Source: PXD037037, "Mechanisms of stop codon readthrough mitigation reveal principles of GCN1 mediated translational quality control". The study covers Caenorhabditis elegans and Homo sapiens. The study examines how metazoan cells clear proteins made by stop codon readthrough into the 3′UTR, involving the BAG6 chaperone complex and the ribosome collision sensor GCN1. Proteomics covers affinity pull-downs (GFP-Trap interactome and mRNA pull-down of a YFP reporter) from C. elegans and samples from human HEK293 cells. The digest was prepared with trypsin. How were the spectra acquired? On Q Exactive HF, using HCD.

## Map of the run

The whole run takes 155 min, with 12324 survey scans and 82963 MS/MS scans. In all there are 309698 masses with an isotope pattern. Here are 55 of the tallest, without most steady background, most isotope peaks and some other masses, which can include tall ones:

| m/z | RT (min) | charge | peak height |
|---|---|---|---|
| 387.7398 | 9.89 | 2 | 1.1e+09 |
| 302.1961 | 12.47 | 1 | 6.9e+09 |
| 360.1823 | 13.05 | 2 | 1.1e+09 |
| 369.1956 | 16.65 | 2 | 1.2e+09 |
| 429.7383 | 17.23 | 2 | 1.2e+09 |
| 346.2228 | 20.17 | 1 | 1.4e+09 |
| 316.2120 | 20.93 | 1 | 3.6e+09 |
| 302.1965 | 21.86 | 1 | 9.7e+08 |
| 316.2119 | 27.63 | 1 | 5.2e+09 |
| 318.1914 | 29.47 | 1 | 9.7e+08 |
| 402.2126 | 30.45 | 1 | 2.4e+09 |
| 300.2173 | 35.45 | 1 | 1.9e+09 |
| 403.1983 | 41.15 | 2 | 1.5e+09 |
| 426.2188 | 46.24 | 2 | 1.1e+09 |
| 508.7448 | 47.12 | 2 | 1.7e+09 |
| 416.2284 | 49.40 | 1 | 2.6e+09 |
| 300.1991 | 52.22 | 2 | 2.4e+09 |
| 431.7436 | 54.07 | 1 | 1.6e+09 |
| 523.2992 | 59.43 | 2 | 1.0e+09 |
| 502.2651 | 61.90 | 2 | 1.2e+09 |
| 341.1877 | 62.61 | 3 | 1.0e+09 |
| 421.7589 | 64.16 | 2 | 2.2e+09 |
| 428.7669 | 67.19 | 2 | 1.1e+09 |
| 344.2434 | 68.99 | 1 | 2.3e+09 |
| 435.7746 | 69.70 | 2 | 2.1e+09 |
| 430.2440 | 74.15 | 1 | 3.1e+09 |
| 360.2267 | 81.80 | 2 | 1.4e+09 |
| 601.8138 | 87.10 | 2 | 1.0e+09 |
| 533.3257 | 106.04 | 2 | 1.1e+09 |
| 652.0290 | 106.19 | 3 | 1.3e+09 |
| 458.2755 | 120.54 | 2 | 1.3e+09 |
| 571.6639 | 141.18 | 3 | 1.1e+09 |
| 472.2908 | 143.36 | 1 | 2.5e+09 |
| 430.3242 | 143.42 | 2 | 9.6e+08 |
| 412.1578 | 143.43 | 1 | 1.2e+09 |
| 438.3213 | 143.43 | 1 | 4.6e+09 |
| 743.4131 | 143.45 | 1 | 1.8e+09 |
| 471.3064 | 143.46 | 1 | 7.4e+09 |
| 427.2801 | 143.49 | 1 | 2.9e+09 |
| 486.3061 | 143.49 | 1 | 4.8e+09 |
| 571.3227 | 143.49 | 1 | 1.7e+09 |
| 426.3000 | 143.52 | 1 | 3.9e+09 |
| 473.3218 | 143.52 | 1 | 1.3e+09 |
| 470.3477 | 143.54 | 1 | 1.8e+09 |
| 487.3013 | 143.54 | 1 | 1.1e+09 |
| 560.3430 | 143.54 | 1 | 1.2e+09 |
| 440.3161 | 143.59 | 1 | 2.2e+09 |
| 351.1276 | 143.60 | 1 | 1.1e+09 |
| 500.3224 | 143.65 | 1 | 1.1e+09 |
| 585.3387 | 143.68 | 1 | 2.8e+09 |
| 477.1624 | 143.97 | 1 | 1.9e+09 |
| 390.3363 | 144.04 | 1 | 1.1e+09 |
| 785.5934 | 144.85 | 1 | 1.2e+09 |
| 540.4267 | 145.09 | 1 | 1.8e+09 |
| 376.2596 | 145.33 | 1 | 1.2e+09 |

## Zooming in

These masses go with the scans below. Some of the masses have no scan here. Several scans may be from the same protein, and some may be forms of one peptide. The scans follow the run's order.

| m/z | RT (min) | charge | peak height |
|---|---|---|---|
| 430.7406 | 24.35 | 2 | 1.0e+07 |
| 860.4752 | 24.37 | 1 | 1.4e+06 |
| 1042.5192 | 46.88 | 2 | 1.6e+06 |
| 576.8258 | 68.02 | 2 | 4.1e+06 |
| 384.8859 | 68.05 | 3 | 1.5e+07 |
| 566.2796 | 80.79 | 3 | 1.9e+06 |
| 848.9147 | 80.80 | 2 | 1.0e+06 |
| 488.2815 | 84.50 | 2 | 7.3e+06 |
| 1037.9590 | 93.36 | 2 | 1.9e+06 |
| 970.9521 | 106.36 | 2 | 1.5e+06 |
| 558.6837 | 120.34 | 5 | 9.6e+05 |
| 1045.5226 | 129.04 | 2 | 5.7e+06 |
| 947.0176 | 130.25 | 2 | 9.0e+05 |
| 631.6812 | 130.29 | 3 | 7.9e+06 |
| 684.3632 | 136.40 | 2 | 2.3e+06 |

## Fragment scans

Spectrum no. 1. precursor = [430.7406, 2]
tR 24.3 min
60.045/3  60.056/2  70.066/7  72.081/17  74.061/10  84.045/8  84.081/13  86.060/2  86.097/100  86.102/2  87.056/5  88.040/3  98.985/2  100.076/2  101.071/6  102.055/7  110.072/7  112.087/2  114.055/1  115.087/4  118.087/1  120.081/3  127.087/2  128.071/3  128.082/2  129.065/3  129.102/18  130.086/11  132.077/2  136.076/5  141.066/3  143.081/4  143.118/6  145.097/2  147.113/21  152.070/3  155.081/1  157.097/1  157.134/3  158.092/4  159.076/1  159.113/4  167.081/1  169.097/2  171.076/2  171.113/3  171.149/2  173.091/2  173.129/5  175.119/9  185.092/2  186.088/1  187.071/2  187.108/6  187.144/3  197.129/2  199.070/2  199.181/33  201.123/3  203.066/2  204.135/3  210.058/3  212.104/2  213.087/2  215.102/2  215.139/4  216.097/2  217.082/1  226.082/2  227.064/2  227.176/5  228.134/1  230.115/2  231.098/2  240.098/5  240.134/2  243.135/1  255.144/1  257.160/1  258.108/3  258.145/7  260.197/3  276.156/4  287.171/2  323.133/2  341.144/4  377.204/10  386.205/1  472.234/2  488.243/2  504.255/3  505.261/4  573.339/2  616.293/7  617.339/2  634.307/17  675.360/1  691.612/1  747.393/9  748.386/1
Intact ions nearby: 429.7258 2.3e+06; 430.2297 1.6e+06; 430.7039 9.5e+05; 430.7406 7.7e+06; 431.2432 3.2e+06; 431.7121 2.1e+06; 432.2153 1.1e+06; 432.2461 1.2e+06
Shortlist:
1. LLEQTEK - 0.99
Protein: Coiled-coil domain-containing protein 51 (CELE_ZC477.3, H2KZ70)
Fragment annotation:
- 74.061: imm T
- 84.045: imm E-H2O
- 84.081: imm K-NH3
- 86.097: imm L/I
- 101.071: imm Q
- 102.055: imm E
- 129.102: y1-H2O+
- 130.086: y1-NH3+
- 147.113: y1+
- 199.181: a2+
- 212.104: internal QT-H2O
- 213.087: internal TE-H2O
- 215.139: internal LE-CO
- 227.176: b2+
- 230.115: internal QT
- 231.098: internal TE
- 240.098: internal EQ-H2O
- 243.135: internal LE
- 258.108: internal EQ
- 258.145: y2-H2O+
- 276.156: y2+
- 377.204: y3+
- 505.261: y4+
- 616.293: y5-H2O+
- 634.307: y5+
- 747.393: y6+

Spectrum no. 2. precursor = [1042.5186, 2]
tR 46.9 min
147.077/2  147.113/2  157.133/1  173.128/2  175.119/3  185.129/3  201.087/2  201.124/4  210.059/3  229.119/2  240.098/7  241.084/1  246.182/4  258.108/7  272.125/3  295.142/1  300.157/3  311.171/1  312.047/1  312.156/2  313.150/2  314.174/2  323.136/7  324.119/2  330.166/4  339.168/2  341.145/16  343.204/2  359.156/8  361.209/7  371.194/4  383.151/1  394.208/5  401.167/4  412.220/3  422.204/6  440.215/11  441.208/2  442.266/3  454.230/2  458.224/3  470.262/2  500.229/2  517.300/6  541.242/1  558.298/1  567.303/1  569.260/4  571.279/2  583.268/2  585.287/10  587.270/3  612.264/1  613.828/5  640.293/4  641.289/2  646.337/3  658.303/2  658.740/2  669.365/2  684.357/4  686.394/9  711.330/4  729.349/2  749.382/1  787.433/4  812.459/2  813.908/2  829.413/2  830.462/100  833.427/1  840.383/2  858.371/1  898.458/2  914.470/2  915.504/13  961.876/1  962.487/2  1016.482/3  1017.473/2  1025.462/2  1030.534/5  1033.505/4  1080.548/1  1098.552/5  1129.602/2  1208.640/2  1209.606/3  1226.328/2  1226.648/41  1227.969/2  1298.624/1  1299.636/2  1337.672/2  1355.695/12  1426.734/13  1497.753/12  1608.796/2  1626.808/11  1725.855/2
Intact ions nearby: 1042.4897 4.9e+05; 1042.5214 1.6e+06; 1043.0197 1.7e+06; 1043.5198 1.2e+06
Shortlist:
1. EQTVEAAEPVDQTPTGQRK - 0.99
Protein: Valine--tRNA ligase (glp-4, Q9U1Q4)
Fragment annotation:
- 147.113: y1+
- 173.128: internal TV-CO
- 201.087: internal EA
- 201.124: internal TV
- 229.119: internal VE
- 240.098: b2-H2O+
- 241.084: b2-NH3+
- 258.108: b2+
- 272.125: internal EAA
- 300.157: internal VEA
- 312.156: internal PVD
- 330.166: internal TVE
- 341.145: b3-H2O+
- 359.156: b3+
- 371.194: internal VEAA
- 401.167: internal EAAE
- 440.215: b4-H2O+
- 458.224: b4+
- 569.260: b5-H2O+
- 587.270: b5+
- 613.828: y11++
- 640.293: b6-H2O+
- 641.289: b6-NH3+
- 658.303: b6+
- 669.365: y6-NH3+
- 686.394: y6+
- 711.330: b7-H2O+
- 729.349: b7+
- 749.382: y14++
- 787.433: y7+
- 813.908: y15++
- 840.383: b8-H2O+
- 858.371: b8+
- 898.458: y8-NH3+
- 915.504: y8+
- 1030.534: y9+
- 1033.505: p-H2O++
- 1129.602: y10+
- 1208.640: y11-H2O+
- 1209.606: y11-NH3+
- 1226.648: y11+
- 1337.672: y12-H2O+
- 1355.695: y12+
- 1426.734: y13+
- 1497.753: y14+
- 1608.796: y15-H2O+
- 1626.808: y15+
- 1725.855: y16+

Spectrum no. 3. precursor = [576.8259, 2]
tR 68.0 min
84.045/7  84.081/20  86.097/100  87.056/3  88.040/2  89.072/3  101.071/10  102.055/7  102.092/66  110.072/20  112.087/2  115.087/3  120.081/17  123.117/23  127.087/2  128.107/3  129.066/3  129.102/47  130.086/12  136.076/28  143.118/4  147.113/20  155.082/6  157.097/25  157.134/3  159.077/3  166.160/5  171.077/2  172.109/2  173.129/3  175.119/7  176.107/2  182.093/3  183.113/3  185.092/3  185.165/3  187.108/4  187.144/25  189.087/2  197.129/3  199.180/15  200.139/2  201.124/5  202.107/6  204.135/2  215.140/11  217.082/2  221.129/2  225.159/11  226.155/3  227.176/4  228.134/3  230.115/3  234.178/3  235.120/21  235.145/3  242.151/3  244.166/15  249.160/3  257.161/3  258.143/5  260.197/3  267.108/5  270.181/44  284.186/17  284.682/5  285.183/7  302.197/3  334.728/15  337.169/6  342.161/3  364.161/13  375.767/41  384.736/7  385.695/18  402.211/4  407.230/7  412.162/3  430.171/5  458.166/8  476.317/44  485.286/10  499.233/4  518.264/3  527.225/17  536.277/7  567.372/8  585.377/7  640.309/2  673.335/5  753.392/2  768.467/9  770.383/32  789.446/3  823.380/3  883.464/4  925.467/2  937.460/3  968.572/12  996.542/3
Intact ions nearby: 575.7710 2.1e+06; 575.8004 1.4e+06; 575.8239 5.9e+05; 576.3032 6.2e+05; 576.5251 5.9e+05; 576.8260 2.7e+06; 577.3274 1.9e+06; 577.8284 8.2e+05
Shortlist:
1. GVLLPHEYPK - 0.99
Protein: Probable phytanoyl-CoA dioxygenase (ZK550.6, O62515)
Fragment annotation:
- 84.045: imm E-H2O
- 84.081: imm K-NH3
- 86.097: imm L/I
- 102.055: imm E
- 110.072: imm H
- 129.102: a2+
- 130.086: y1-NH3+
- 136.076: imm Y
- 147.113: y1+
- 157.097: b2+
- 226.155: y2-H2O+
- 244.166: y2+
- 270.181: b3+
- 337.169: y5++
- 364.161: internal PHE
- 385.695: y6++
- 407.230: y3+
- 412.162: internal HEY-H2O
- 430.171: internal HEY
- 518.264: y4-H2O+
- 527.225: internal PHEY
- 536.277: y4+
- 673.335: y5+
- 770.383: y6+
- 883.464: y7+
- 996.542: y8+

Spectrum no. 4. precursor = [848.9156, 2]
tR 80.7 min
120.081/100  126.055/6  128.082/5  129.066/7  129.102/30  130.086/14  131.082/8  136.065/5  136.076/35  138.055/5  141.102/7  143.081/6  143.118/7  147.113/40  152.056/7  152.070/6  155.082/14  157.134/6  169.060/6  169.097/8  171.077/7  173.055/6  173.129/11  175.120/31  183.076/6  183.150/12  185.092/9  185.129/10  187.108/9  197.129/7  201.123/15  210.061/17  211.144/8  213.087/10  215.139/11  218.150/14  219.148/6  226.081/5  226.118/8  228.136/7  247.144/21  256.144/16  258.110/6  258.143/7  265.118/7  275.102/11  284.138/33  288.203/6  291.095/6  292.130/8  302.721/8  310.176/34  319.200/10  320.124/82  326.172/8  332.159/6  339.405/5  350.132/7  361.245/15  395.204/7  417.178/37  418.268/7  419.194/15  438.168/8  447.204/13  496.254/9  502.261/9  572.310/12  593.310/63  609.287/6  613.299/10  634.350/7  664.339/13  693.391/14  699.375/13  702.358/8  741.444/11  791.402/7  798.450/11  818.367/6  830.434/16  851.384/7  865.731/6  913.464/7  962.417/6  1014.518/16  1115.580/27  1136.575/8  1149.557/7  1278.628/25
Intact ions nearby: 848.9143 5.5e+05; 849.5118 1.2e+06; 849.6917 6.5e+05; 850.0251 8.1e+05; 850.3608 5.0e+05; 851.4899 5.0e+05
Shortlist:
1. DGFVYTTDVGSHTVAK - 0.99
Protein: Probable peptidyl-glycine alpha-amidating monooxygenase pamn-1 (pamn-1, P83388)
Fragment annotation:
- 120.081: imm F
- 129.102: y1-H2O+
- 130.086: y1-NH3+
- 136.076: imm Y
- 147.113: y1+
- 173.055: b2+
- 201.123: y2-NH3+
- 218.150: y2+
- 292.130: a3+
- 320.124: b3+
- 418.268: y4+
- 419.194: b4+
- 699.375: y7+
- 791.402: y15++
- 798.450: y8+
- 913.464: y9+
- 1014.518: y10+
- 1115.580: y11+
- 1278.628: y12+

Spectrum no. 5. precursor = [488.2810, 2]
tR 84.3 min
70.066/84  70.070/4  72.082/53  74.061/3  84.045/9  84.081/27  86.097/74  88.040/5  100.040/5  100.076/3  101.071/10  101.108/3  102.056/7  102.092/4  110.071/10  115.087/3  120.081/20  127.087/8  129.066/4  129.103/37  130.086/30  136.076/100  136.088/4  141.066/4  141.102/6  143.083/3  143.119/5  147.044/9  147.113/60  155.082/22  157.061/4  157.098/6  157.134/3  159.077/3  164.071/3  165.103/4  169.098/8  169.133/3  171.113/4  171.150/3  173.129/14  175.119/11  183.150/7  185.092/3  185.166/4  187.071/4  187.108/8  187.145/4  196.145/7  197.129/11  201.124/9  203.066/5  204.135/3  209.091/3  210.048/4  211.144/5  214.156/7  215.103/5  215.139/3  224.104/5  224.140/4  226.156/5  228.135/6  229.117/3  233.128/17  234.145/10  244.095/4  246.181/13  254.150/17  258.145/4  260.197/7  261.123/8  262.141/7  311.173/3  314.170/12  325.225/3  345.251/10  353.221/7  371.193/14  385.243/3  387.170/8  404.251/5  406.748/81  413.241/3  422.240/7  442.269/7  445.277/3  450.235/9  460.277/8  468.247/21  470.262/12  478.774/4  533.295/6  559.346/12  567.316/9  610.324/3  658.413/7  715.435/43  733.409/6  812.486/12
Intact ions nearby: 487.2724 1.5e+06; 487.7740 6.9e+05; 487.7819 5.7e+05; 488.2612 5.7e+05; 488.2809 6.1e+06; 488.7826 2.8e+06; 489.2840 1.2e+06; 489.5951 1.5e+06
Shortlist:
1. YPGVVDVVK - 0.99
Protein: Probable phytanoyl-CoA dioxygenase (ZK550.6, O62515)
Fragment annotation:
- 70.066: imm P
- 72.082: imm V
- 84.081: imm K-NH3
- 88.040: imm D
- 101.108: imm K
- 127.087: internal PG-CO
- 129.103: y1-H2O+
- 130.086: y1-NH3+
- 136.076: imm Y
- 147.113: y1+
- 155.082: internal PG
- 157.098: internal GV
- 187.108: internal VD-CO
- 215.103: internal VD
- 233.128: a2+
- 246.181: y2+
- 254.150: internal PGV
- 261.123: b2+
- 314.170: internal VVD
- 345.251: y3+
- 353.221: internal PGVV
- 371.193: internal GVVD
- 406.748: y8++
- 413.241: internal VVDV
- 442.269: y4-H2O+
- 460.277: y4+
- 468.247: internal PGVVD
- 559.346: y5+
- 567.316: internal PGVVDV
- 658.413: y6+
- 715.435: y7+
- 812.486: y8+

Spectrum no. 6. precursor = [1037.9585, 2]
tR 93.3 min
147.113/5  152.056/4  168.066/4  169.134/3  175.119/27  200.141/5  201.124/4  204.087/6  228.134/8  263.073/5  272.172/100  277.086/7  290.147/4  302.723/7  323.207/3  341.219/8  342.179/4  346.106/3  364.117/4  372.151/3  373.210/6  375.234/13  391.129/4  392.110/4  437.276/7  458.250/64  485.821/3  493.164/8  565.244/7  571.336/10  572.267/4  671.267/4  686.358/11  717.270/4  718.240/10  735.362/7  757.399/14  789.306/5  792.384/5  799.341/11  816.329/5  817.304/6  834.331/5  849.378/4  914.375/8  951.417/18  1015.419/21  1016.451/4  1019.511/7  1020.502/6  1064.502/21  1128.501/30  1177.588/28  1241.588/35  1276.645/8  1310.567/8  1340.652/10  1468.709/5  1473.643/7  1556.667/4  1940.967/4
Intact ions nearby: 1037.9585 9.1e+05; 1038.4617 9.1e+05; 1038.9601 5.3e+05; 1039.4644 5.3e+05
Shortlist:
1. TDM(ox)ENQVIITDYAQM(ox)DR - 0.99
Protein: T-complex protein 1 subunit delta (cct-4, P47208)
Fragment annotation:
- 175.119: y1+
- 290.147: y2+
- 341.219: internal QVI
- 342.179: internal NQV
- 346.106: b3-H2O+
- 364.117: b3+
- 372.151: internal ENQ
- 391.129: internal M(ox)EN
- 392.110: internal DM(ox)E
- 493.164: b4+
- 565.244: y4+
- 671.267: b6-CH4SO+
- 718.240: b6-NH3+
- 799.341: y6+
- 816.329: b7-H2O+
- 817.304: b7-NH3+
- 834.331: b7+
- 914.375: y7+
- 951.417: y8-CH4SO+
- 1015.419: y8+
- 1064.502: y9-CH4SO+
- 1128.501: y9+
- 1177.588: y10-CH4SO+
- 1241.588: y10+
- 1340.652: y11+
- 1468.709: y12+

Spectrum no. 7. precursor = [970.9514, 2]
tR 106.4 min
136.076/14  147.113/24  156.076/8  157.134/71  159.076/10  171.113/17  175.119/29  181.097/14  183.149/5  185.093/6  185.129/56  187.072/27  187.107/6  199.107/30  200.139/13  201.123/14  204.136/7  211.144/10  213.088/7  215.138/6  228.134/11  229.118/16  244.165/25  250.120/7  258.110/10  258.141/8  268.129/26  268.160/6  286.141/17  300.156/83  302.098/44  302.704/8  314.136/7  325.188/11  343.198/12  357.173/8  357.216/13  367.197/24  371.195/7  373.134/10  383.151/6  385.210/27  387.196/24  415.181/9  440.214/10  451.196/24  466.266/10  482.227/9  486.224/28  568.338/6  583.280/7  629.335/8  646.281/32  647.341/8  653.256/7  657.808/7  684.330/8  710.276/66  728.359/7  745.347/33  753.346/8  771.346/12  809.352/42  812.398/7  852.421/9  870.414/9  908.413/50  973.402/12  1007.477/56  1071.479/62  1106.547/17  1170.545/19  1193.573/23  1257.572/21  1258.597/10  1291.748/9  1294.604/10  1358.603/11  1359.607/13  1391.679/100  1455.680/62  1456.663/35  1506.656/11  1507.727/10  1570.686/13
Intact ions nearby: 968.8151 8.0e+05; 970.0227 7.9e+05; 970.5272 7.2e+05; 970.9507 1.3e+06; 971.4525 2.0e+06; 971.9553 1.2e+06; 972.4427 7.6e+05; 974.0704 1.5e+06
Shortlist:
1. ALDADPTSVVYVGSDM(ox)ER - 0.95
2. ALDADPTSVYVVGSDM(ox)ER - 0.05
Two adjacent residues could be the other way round.
Protein: Coiled-coil domain-containing protein 51 (CELE_ZC477.3, H2KZ70)
Fragment annotation, assuming the first:
- 136.076: imm Y
- 157.134: a2+
- 175.119: y1+
- 185.129: b2+
- 268.129: internal PTS-H2O
- 286.141: internal PTS
- 300.156: b3+
- 302.098: internal DAD
- 314.136: internal DPT
- 343.198: a4+
- 371.195: b4+
- 385.210: internal PTSV
- 387.196: y3-CH4SO+
- 415.181: internal LDAD
- 451.196: y3+
- 486.224: b5+
- 583.280: b6+
- 646.281: y6-CH4SO+
- 647.341: internal PTSVVY
- 653.256: y5+
- 684.330: b7+
- 710.276: y6+
- 745.347: y7-CH4SO+
- 753.346: b8-H2O+
- 771.346: b8+
- 809.352: y7+
- 852.421: b9-H2O+
- 870.414: b9+
- 908.413: y8-CH4SO+
- 1007.477: y9-CH4SO+
- 1071.479: y9+
- 1106.547: y10-CH4SO+
- 1170.545: y10+
- 1193.573: y11-CH4SO+
- 1257.572: y11+
- 1358.603: y12+
- 1359.607: y12+ isotope
- 1391.679: y13-CH4SO+
- 1455.680: y13+
- 1570.686: y14+

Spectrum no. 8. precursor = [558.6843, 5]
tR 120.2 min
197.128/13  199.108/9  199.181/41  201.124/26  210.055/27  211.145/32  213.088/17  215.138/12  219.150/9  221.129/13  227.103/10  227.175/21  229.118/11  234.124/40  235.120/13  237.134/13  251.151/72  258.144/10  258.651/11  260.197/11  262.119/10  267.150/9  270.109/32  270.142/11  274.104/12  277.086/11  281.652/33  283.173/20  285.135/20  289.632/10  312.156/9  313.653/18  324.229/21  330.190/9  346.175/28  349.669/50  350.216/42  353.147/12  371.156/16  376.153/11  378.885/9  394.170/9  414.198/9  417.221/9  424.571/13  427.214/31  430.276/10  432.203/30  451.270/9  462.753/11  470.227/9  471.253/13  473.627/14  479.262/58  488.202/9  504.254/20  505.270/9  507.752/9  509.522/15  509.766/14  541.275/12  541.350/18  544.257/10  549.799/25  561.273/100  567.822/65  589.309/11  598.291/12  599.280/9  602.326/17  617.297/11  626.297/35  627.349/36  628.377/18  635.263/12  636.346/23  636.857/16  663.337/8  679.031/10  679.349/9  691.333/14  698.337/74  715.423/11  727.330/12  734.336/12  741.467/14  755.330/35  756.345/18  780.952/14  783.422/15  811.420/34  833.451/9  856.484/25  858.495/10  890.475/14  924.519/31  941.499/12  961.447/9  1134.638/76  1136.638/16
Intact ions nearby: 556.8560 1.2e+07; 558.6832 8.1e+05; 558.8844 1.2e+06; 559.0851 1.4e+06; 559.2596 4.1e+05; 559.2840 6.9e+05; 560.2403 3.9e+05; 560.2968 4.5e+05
Shortlist:
1. IHVEM(ox)EPGDTVFFHPILIHGSGANR - 0.99
Protein: Probable phytanoyl-CoA dioxygenase (ZK550.6, O62515)
Fragment annotation:
- 199.108: internal EP-CO
- 199.181: internal IL-CO
- 201.124: internal TV
- 211.145: internal PI
- 227.103: internal EP
- 227.175: internal IL
- 229.118: internal VE
- 235.120: internal HP
- 237.134: internal HV
- 251.151: b2+
- 270.109: internal PGD
- 274.104: internal GDT
- 277.086: internal EM(ox)
- 285.135: internal FH
- 313.653: b5++
- 324.229: internal PIL
- 349.669: y7++
- 350.216: b3+
- 371.156: internal PGDT
- 376.153: internal VEM(ox)
- 378.885: y11+++
- 417.221: y4+
- 424.571: y12+++
- 432.203: internal FFH
- 451.270: a4+
- 462.753: y9++
- 470.227: internal PGDTV
- 479.262: b4+
- 504.254: y5+
- 544.257: y6-NH3+
- 561.273: y6+
- 567.822: y11++
- 617.297: internal PGDTVF
- 626.297: b5+
- 627.349: y12-H2O++
- 636.346: y12++
- 679.031: y19+++
- 698.337: y7+
- 755.330: b6+
- 783.422: y14++
- 811.420: y8+
- 1134.638: y11+

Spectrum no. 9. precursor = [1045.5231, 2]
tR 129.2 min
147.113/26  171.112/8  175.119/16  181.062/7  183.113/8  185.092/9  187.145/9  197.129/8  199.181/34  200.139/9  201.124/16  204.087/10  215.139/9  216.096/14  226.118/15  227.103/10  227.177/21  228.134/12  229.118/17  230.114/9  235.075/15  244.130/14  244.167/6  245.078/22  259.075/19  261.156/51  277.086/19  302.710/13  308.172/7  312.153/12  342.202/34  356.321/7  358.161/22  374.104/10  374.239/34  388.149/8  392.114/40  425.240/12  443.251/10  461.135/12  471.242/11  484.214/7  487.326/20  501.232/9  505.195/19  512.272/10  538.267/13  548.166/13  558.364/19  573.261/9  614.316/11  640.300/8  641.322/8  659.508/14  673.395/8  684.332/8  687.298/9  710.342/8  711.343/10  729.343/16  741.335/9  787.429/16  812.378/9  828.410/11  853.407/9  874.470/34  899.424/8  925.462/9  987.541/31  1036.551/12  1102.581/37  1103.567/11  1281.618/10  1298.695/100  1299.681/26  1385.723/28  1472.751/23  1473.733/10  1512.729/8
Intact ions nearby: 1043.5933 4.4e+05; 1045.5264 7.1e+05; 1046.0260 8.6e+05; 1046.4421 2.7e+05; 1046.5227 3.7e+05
Shortlist:
1. ILDEM(ox)SSPVDLSNDALLNK - 0.99
Protein: T-complex protein 1 subunit delta (cct-4, P47208)
Fragment annotation:
- 147.113: y1+
- 183.113: internal LS-H2O
- 185.092: internal SP
- 197.129: internal PV
- 199.181: a2+
- 200.139: internal LN-CO
- 201.124: internal LS
- 227.177: b2+
- 228.134: internal LN
- 229.118: internal LD
- 235.075: internal M(ox)S
- 244.130: y2-NH3+
- 245.078: internal DE
- 259.075: internal EM(ox)-H2O
- 261.156: y2+
- 277.086: internal EM(ox)
- 312.153: internal PVD
- 342.202: b3+
- 358.161: internal LDE
- 374.104: internal DEM(ox)-H2O
- 374.239: y3+
- 388.149: internal SNDA
- 392.114: internal DEM(ox)
- 425.240: internal PVDL
- 443.251: a4+
- 471.242: b4+
- 487.326: y4+
- 505.195: internal LDEM(ox)
- 512.272: internal PVDLS
- 558.364: y5+
- 673.395: y6+
- 687.298: b6-H2O+
- 787.429: y7+
- 874.470: y8+
- 987.541: y9+
- 1102.581: y10+
- 1298.695: y12+
- 1385.723: y13+
- 1472.751: y14+

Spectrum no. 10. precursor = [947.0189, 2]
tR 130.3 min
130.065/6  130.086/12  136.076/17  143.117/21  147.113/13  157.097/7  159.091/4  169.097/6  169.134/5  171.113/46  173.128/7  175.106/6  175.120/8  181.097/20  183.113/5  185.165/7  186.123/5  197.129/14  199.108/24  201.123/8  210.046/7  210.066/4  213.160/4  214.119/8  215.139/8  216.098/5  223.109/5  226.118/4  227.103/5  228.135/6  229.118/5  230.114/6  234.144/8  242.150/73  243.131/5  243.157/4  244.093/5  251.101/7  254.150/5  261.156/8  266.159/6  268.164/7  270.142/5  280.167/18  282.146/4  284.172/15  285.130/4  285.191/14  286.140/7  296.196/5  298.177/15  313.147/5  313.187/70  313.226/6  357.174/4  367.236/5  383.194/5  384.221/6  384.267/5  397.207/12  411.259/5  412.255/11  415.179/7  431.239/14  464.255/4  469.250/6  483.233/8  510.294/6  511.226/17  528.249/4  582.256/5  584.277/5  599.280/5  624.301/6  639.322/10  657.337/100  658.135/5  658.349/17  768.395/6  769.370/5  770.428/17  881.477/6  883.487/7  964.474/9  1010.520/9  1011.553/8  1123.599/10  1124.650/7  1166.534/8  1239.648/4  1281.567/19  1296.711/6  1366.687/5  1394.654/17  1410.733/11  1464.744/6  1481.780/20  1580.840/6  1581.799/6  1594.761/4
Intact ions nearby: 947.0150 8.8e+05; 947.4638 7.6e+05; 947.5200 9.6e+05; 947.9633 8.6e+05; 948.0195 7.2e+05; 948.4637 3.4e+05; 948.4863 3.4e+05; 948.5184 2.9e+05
Shortlist:
1. AVAAVANGDLQIIPEFHK - 0.99
Protein: Valine--tRNA ligase (glp-4, Q9U1Q4)
Fragment annotation:
- 130.086: y1-NH3+
- 143.117: a2+
- 147.113: y1+
- 171.113: b2+
- 199.108: internal PE-CO
- 201.123: internal DL-CO
- 227.103: internal PE
- 229.118: internal DL
- 242.150: b3+
- 266.159: y2-H2O+
- 284.172: y2+
- 285.191: a4+
- 286.140: internal GDL
- 313.187: b4+
- 357.174: internal DLQ
- 412.255: b5+
- 431.239: y3+
- 511.226: internal PEFH
- 639.322: y5-H2O+
- 657.337: y5+
- 769.370: b9+
- 770.428: y6+
- 883.487: y7+
- 1010.520: b11+
- 1011.553: y8+
- 1123.599: b12+
- 1124.650: y9+
- 1296.711: y11+
- 1410.733: y12+
- 1464.744: y13-NH3+
- 1481.780: y13+
- 1580.840: y14+
Probably co-isolated: LEGDINELEIALDHANK, charge 2, m/z 947.49; its peaks: y2+ 261.156, b4+ 415.179, y4+ 469.250, y5+ 584.277, y7+ 768.395, y12+ 1366.687

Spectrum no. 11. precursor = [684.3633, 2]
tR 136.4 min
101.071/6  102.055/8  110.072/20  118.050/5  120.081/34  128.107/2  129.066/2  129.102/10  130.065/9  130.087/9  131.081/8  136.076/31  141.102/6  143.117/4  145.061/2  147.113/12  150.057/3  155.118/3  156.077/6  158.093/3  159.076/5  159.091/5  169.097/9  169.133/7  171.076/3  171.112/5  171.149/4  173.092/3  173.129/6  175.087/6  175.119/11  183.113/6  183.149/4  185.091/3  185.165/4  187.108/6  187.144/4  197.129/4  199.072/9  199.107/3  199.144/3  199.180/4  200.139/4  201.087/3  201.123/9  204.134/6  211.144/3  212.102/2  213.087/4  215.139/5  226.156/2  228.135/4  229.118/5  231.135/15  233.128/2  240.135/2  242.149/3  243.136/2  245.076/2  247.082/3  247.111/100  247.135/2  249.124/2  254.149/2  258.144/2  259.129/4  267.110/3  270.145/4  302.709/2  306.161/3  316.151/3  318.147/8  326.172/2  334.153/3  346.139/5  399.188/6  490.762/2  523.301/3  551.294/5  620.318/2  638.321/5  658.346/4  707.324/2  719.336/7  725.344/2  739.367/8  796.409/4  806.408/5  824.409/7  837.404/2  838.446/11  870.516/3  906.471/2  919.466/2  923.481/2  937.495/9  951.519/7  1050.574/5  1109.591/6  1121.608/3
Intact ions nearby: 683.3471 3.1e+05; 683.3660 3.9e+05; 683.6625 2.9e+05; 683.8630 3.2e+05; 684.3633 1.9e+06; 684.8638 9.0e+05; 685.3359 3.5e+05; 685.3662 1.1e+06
Shortlist:
1. VVSQHSWLLAPM - 0.99
Protein: T-complex protein 1 subunit delta (cct-4, P47208)
Fragment annotation:
- 101.071: imm Q
- 110.072: imm H
- 150.057: y1+
- 159.091: imm W
- 171.149: a2+
- 199.144: b2+
- 247.111: y2+
- 318.147: y3+
- 523.301: a5+
- 551.294: b5+
- 620.318: b6-H2O+
- 638.321: b6+
- 796.409: a7+
- 806.408: b7-H2O+
- 824.409: b7+
- 919.466: b8-H2O+
- 937.495: b8+
- 1050.574: b9+
- 1121.608: b10+

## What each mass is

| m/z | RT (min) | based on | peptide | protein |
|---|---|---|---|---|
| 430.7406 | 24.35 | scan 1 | LLEQTEK | Coiled-coil domain-containing protein 51 (H2KZ70) |
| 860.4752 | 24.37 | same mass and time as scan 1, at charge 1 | LLEQTEK | Coiled-coil domain-containing protein 51 (H2KZ70) |
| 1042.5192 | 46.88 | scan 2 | EQTVEAAEPVDQTPTGQRK | glp-4 |
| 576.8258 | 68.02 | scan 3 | GVLLPHEYPK | ZK550.6 |
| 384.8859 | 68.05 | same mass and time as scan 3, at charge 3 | GVLLPHEYPK | ZK550.6 |
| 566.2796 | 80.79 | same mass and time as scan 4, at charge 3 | DGFVYTTDVGSHTVAK | pamn-1 |
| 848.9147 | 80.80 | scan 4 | DGFVYTTDVGSHTVAK | pamn-1 |
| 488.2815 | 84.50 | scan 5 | YPGVVDVVK | ZK550.6 |
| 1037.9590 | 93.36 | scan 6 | TDM(ox)ENQVIITDYAQM(ox)DR | cct-4 |
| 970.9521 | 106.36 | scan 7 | ALDADPTSVVYVGSDM(ox)ER | Coiled-coil domain-containing protein 51 (H2KZ70) |
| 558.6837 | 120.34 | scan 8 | IHVEM(ox)EPGDTVFFHPILIHGSGANR | ZK550.6 |
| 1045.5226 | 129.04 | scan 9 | ILDEM(ox)SSPVDLSNDALLNK | cct-4 |
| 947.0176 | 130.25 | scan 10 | AVAAVANGDLQIIPEFHK | glp-4 |
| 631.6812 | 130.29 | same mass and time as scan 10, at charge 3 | AVAAVANGDLQIIPEFHK | glp-4 |
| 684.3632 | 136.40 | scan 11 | VVSQHSWLLAPM | cct-4 |

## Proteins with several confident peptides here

- Scans 1 and 7: 2 peptides of Coiled-coil domain-containing protein 51 (CELE_ZC477.3, H2KZ70). These scans cover residues 271-295 of its 330 residues.
- Scans 2 and 10: 2 peptides of Valine--tRNA ligase (glp-4, Q9U1Q4). These scans cover residues 55-73 and 471-488 of its 1050 residues.
- Scans 3, 5 and 8: 3 peptides of Probable phytanoyl-CoA dioxygenase (ZK550.6, O62515). These scans cover residues 100-108, 182-191 and 213-237 of its 312 residues.
- Scans 6, 9 and 11: 3 peptides of T-complex protein 1 subunit delta (cct-4, P47208). These scans cover residues 146-164, 174-185 and 258-274 of its 540 residues.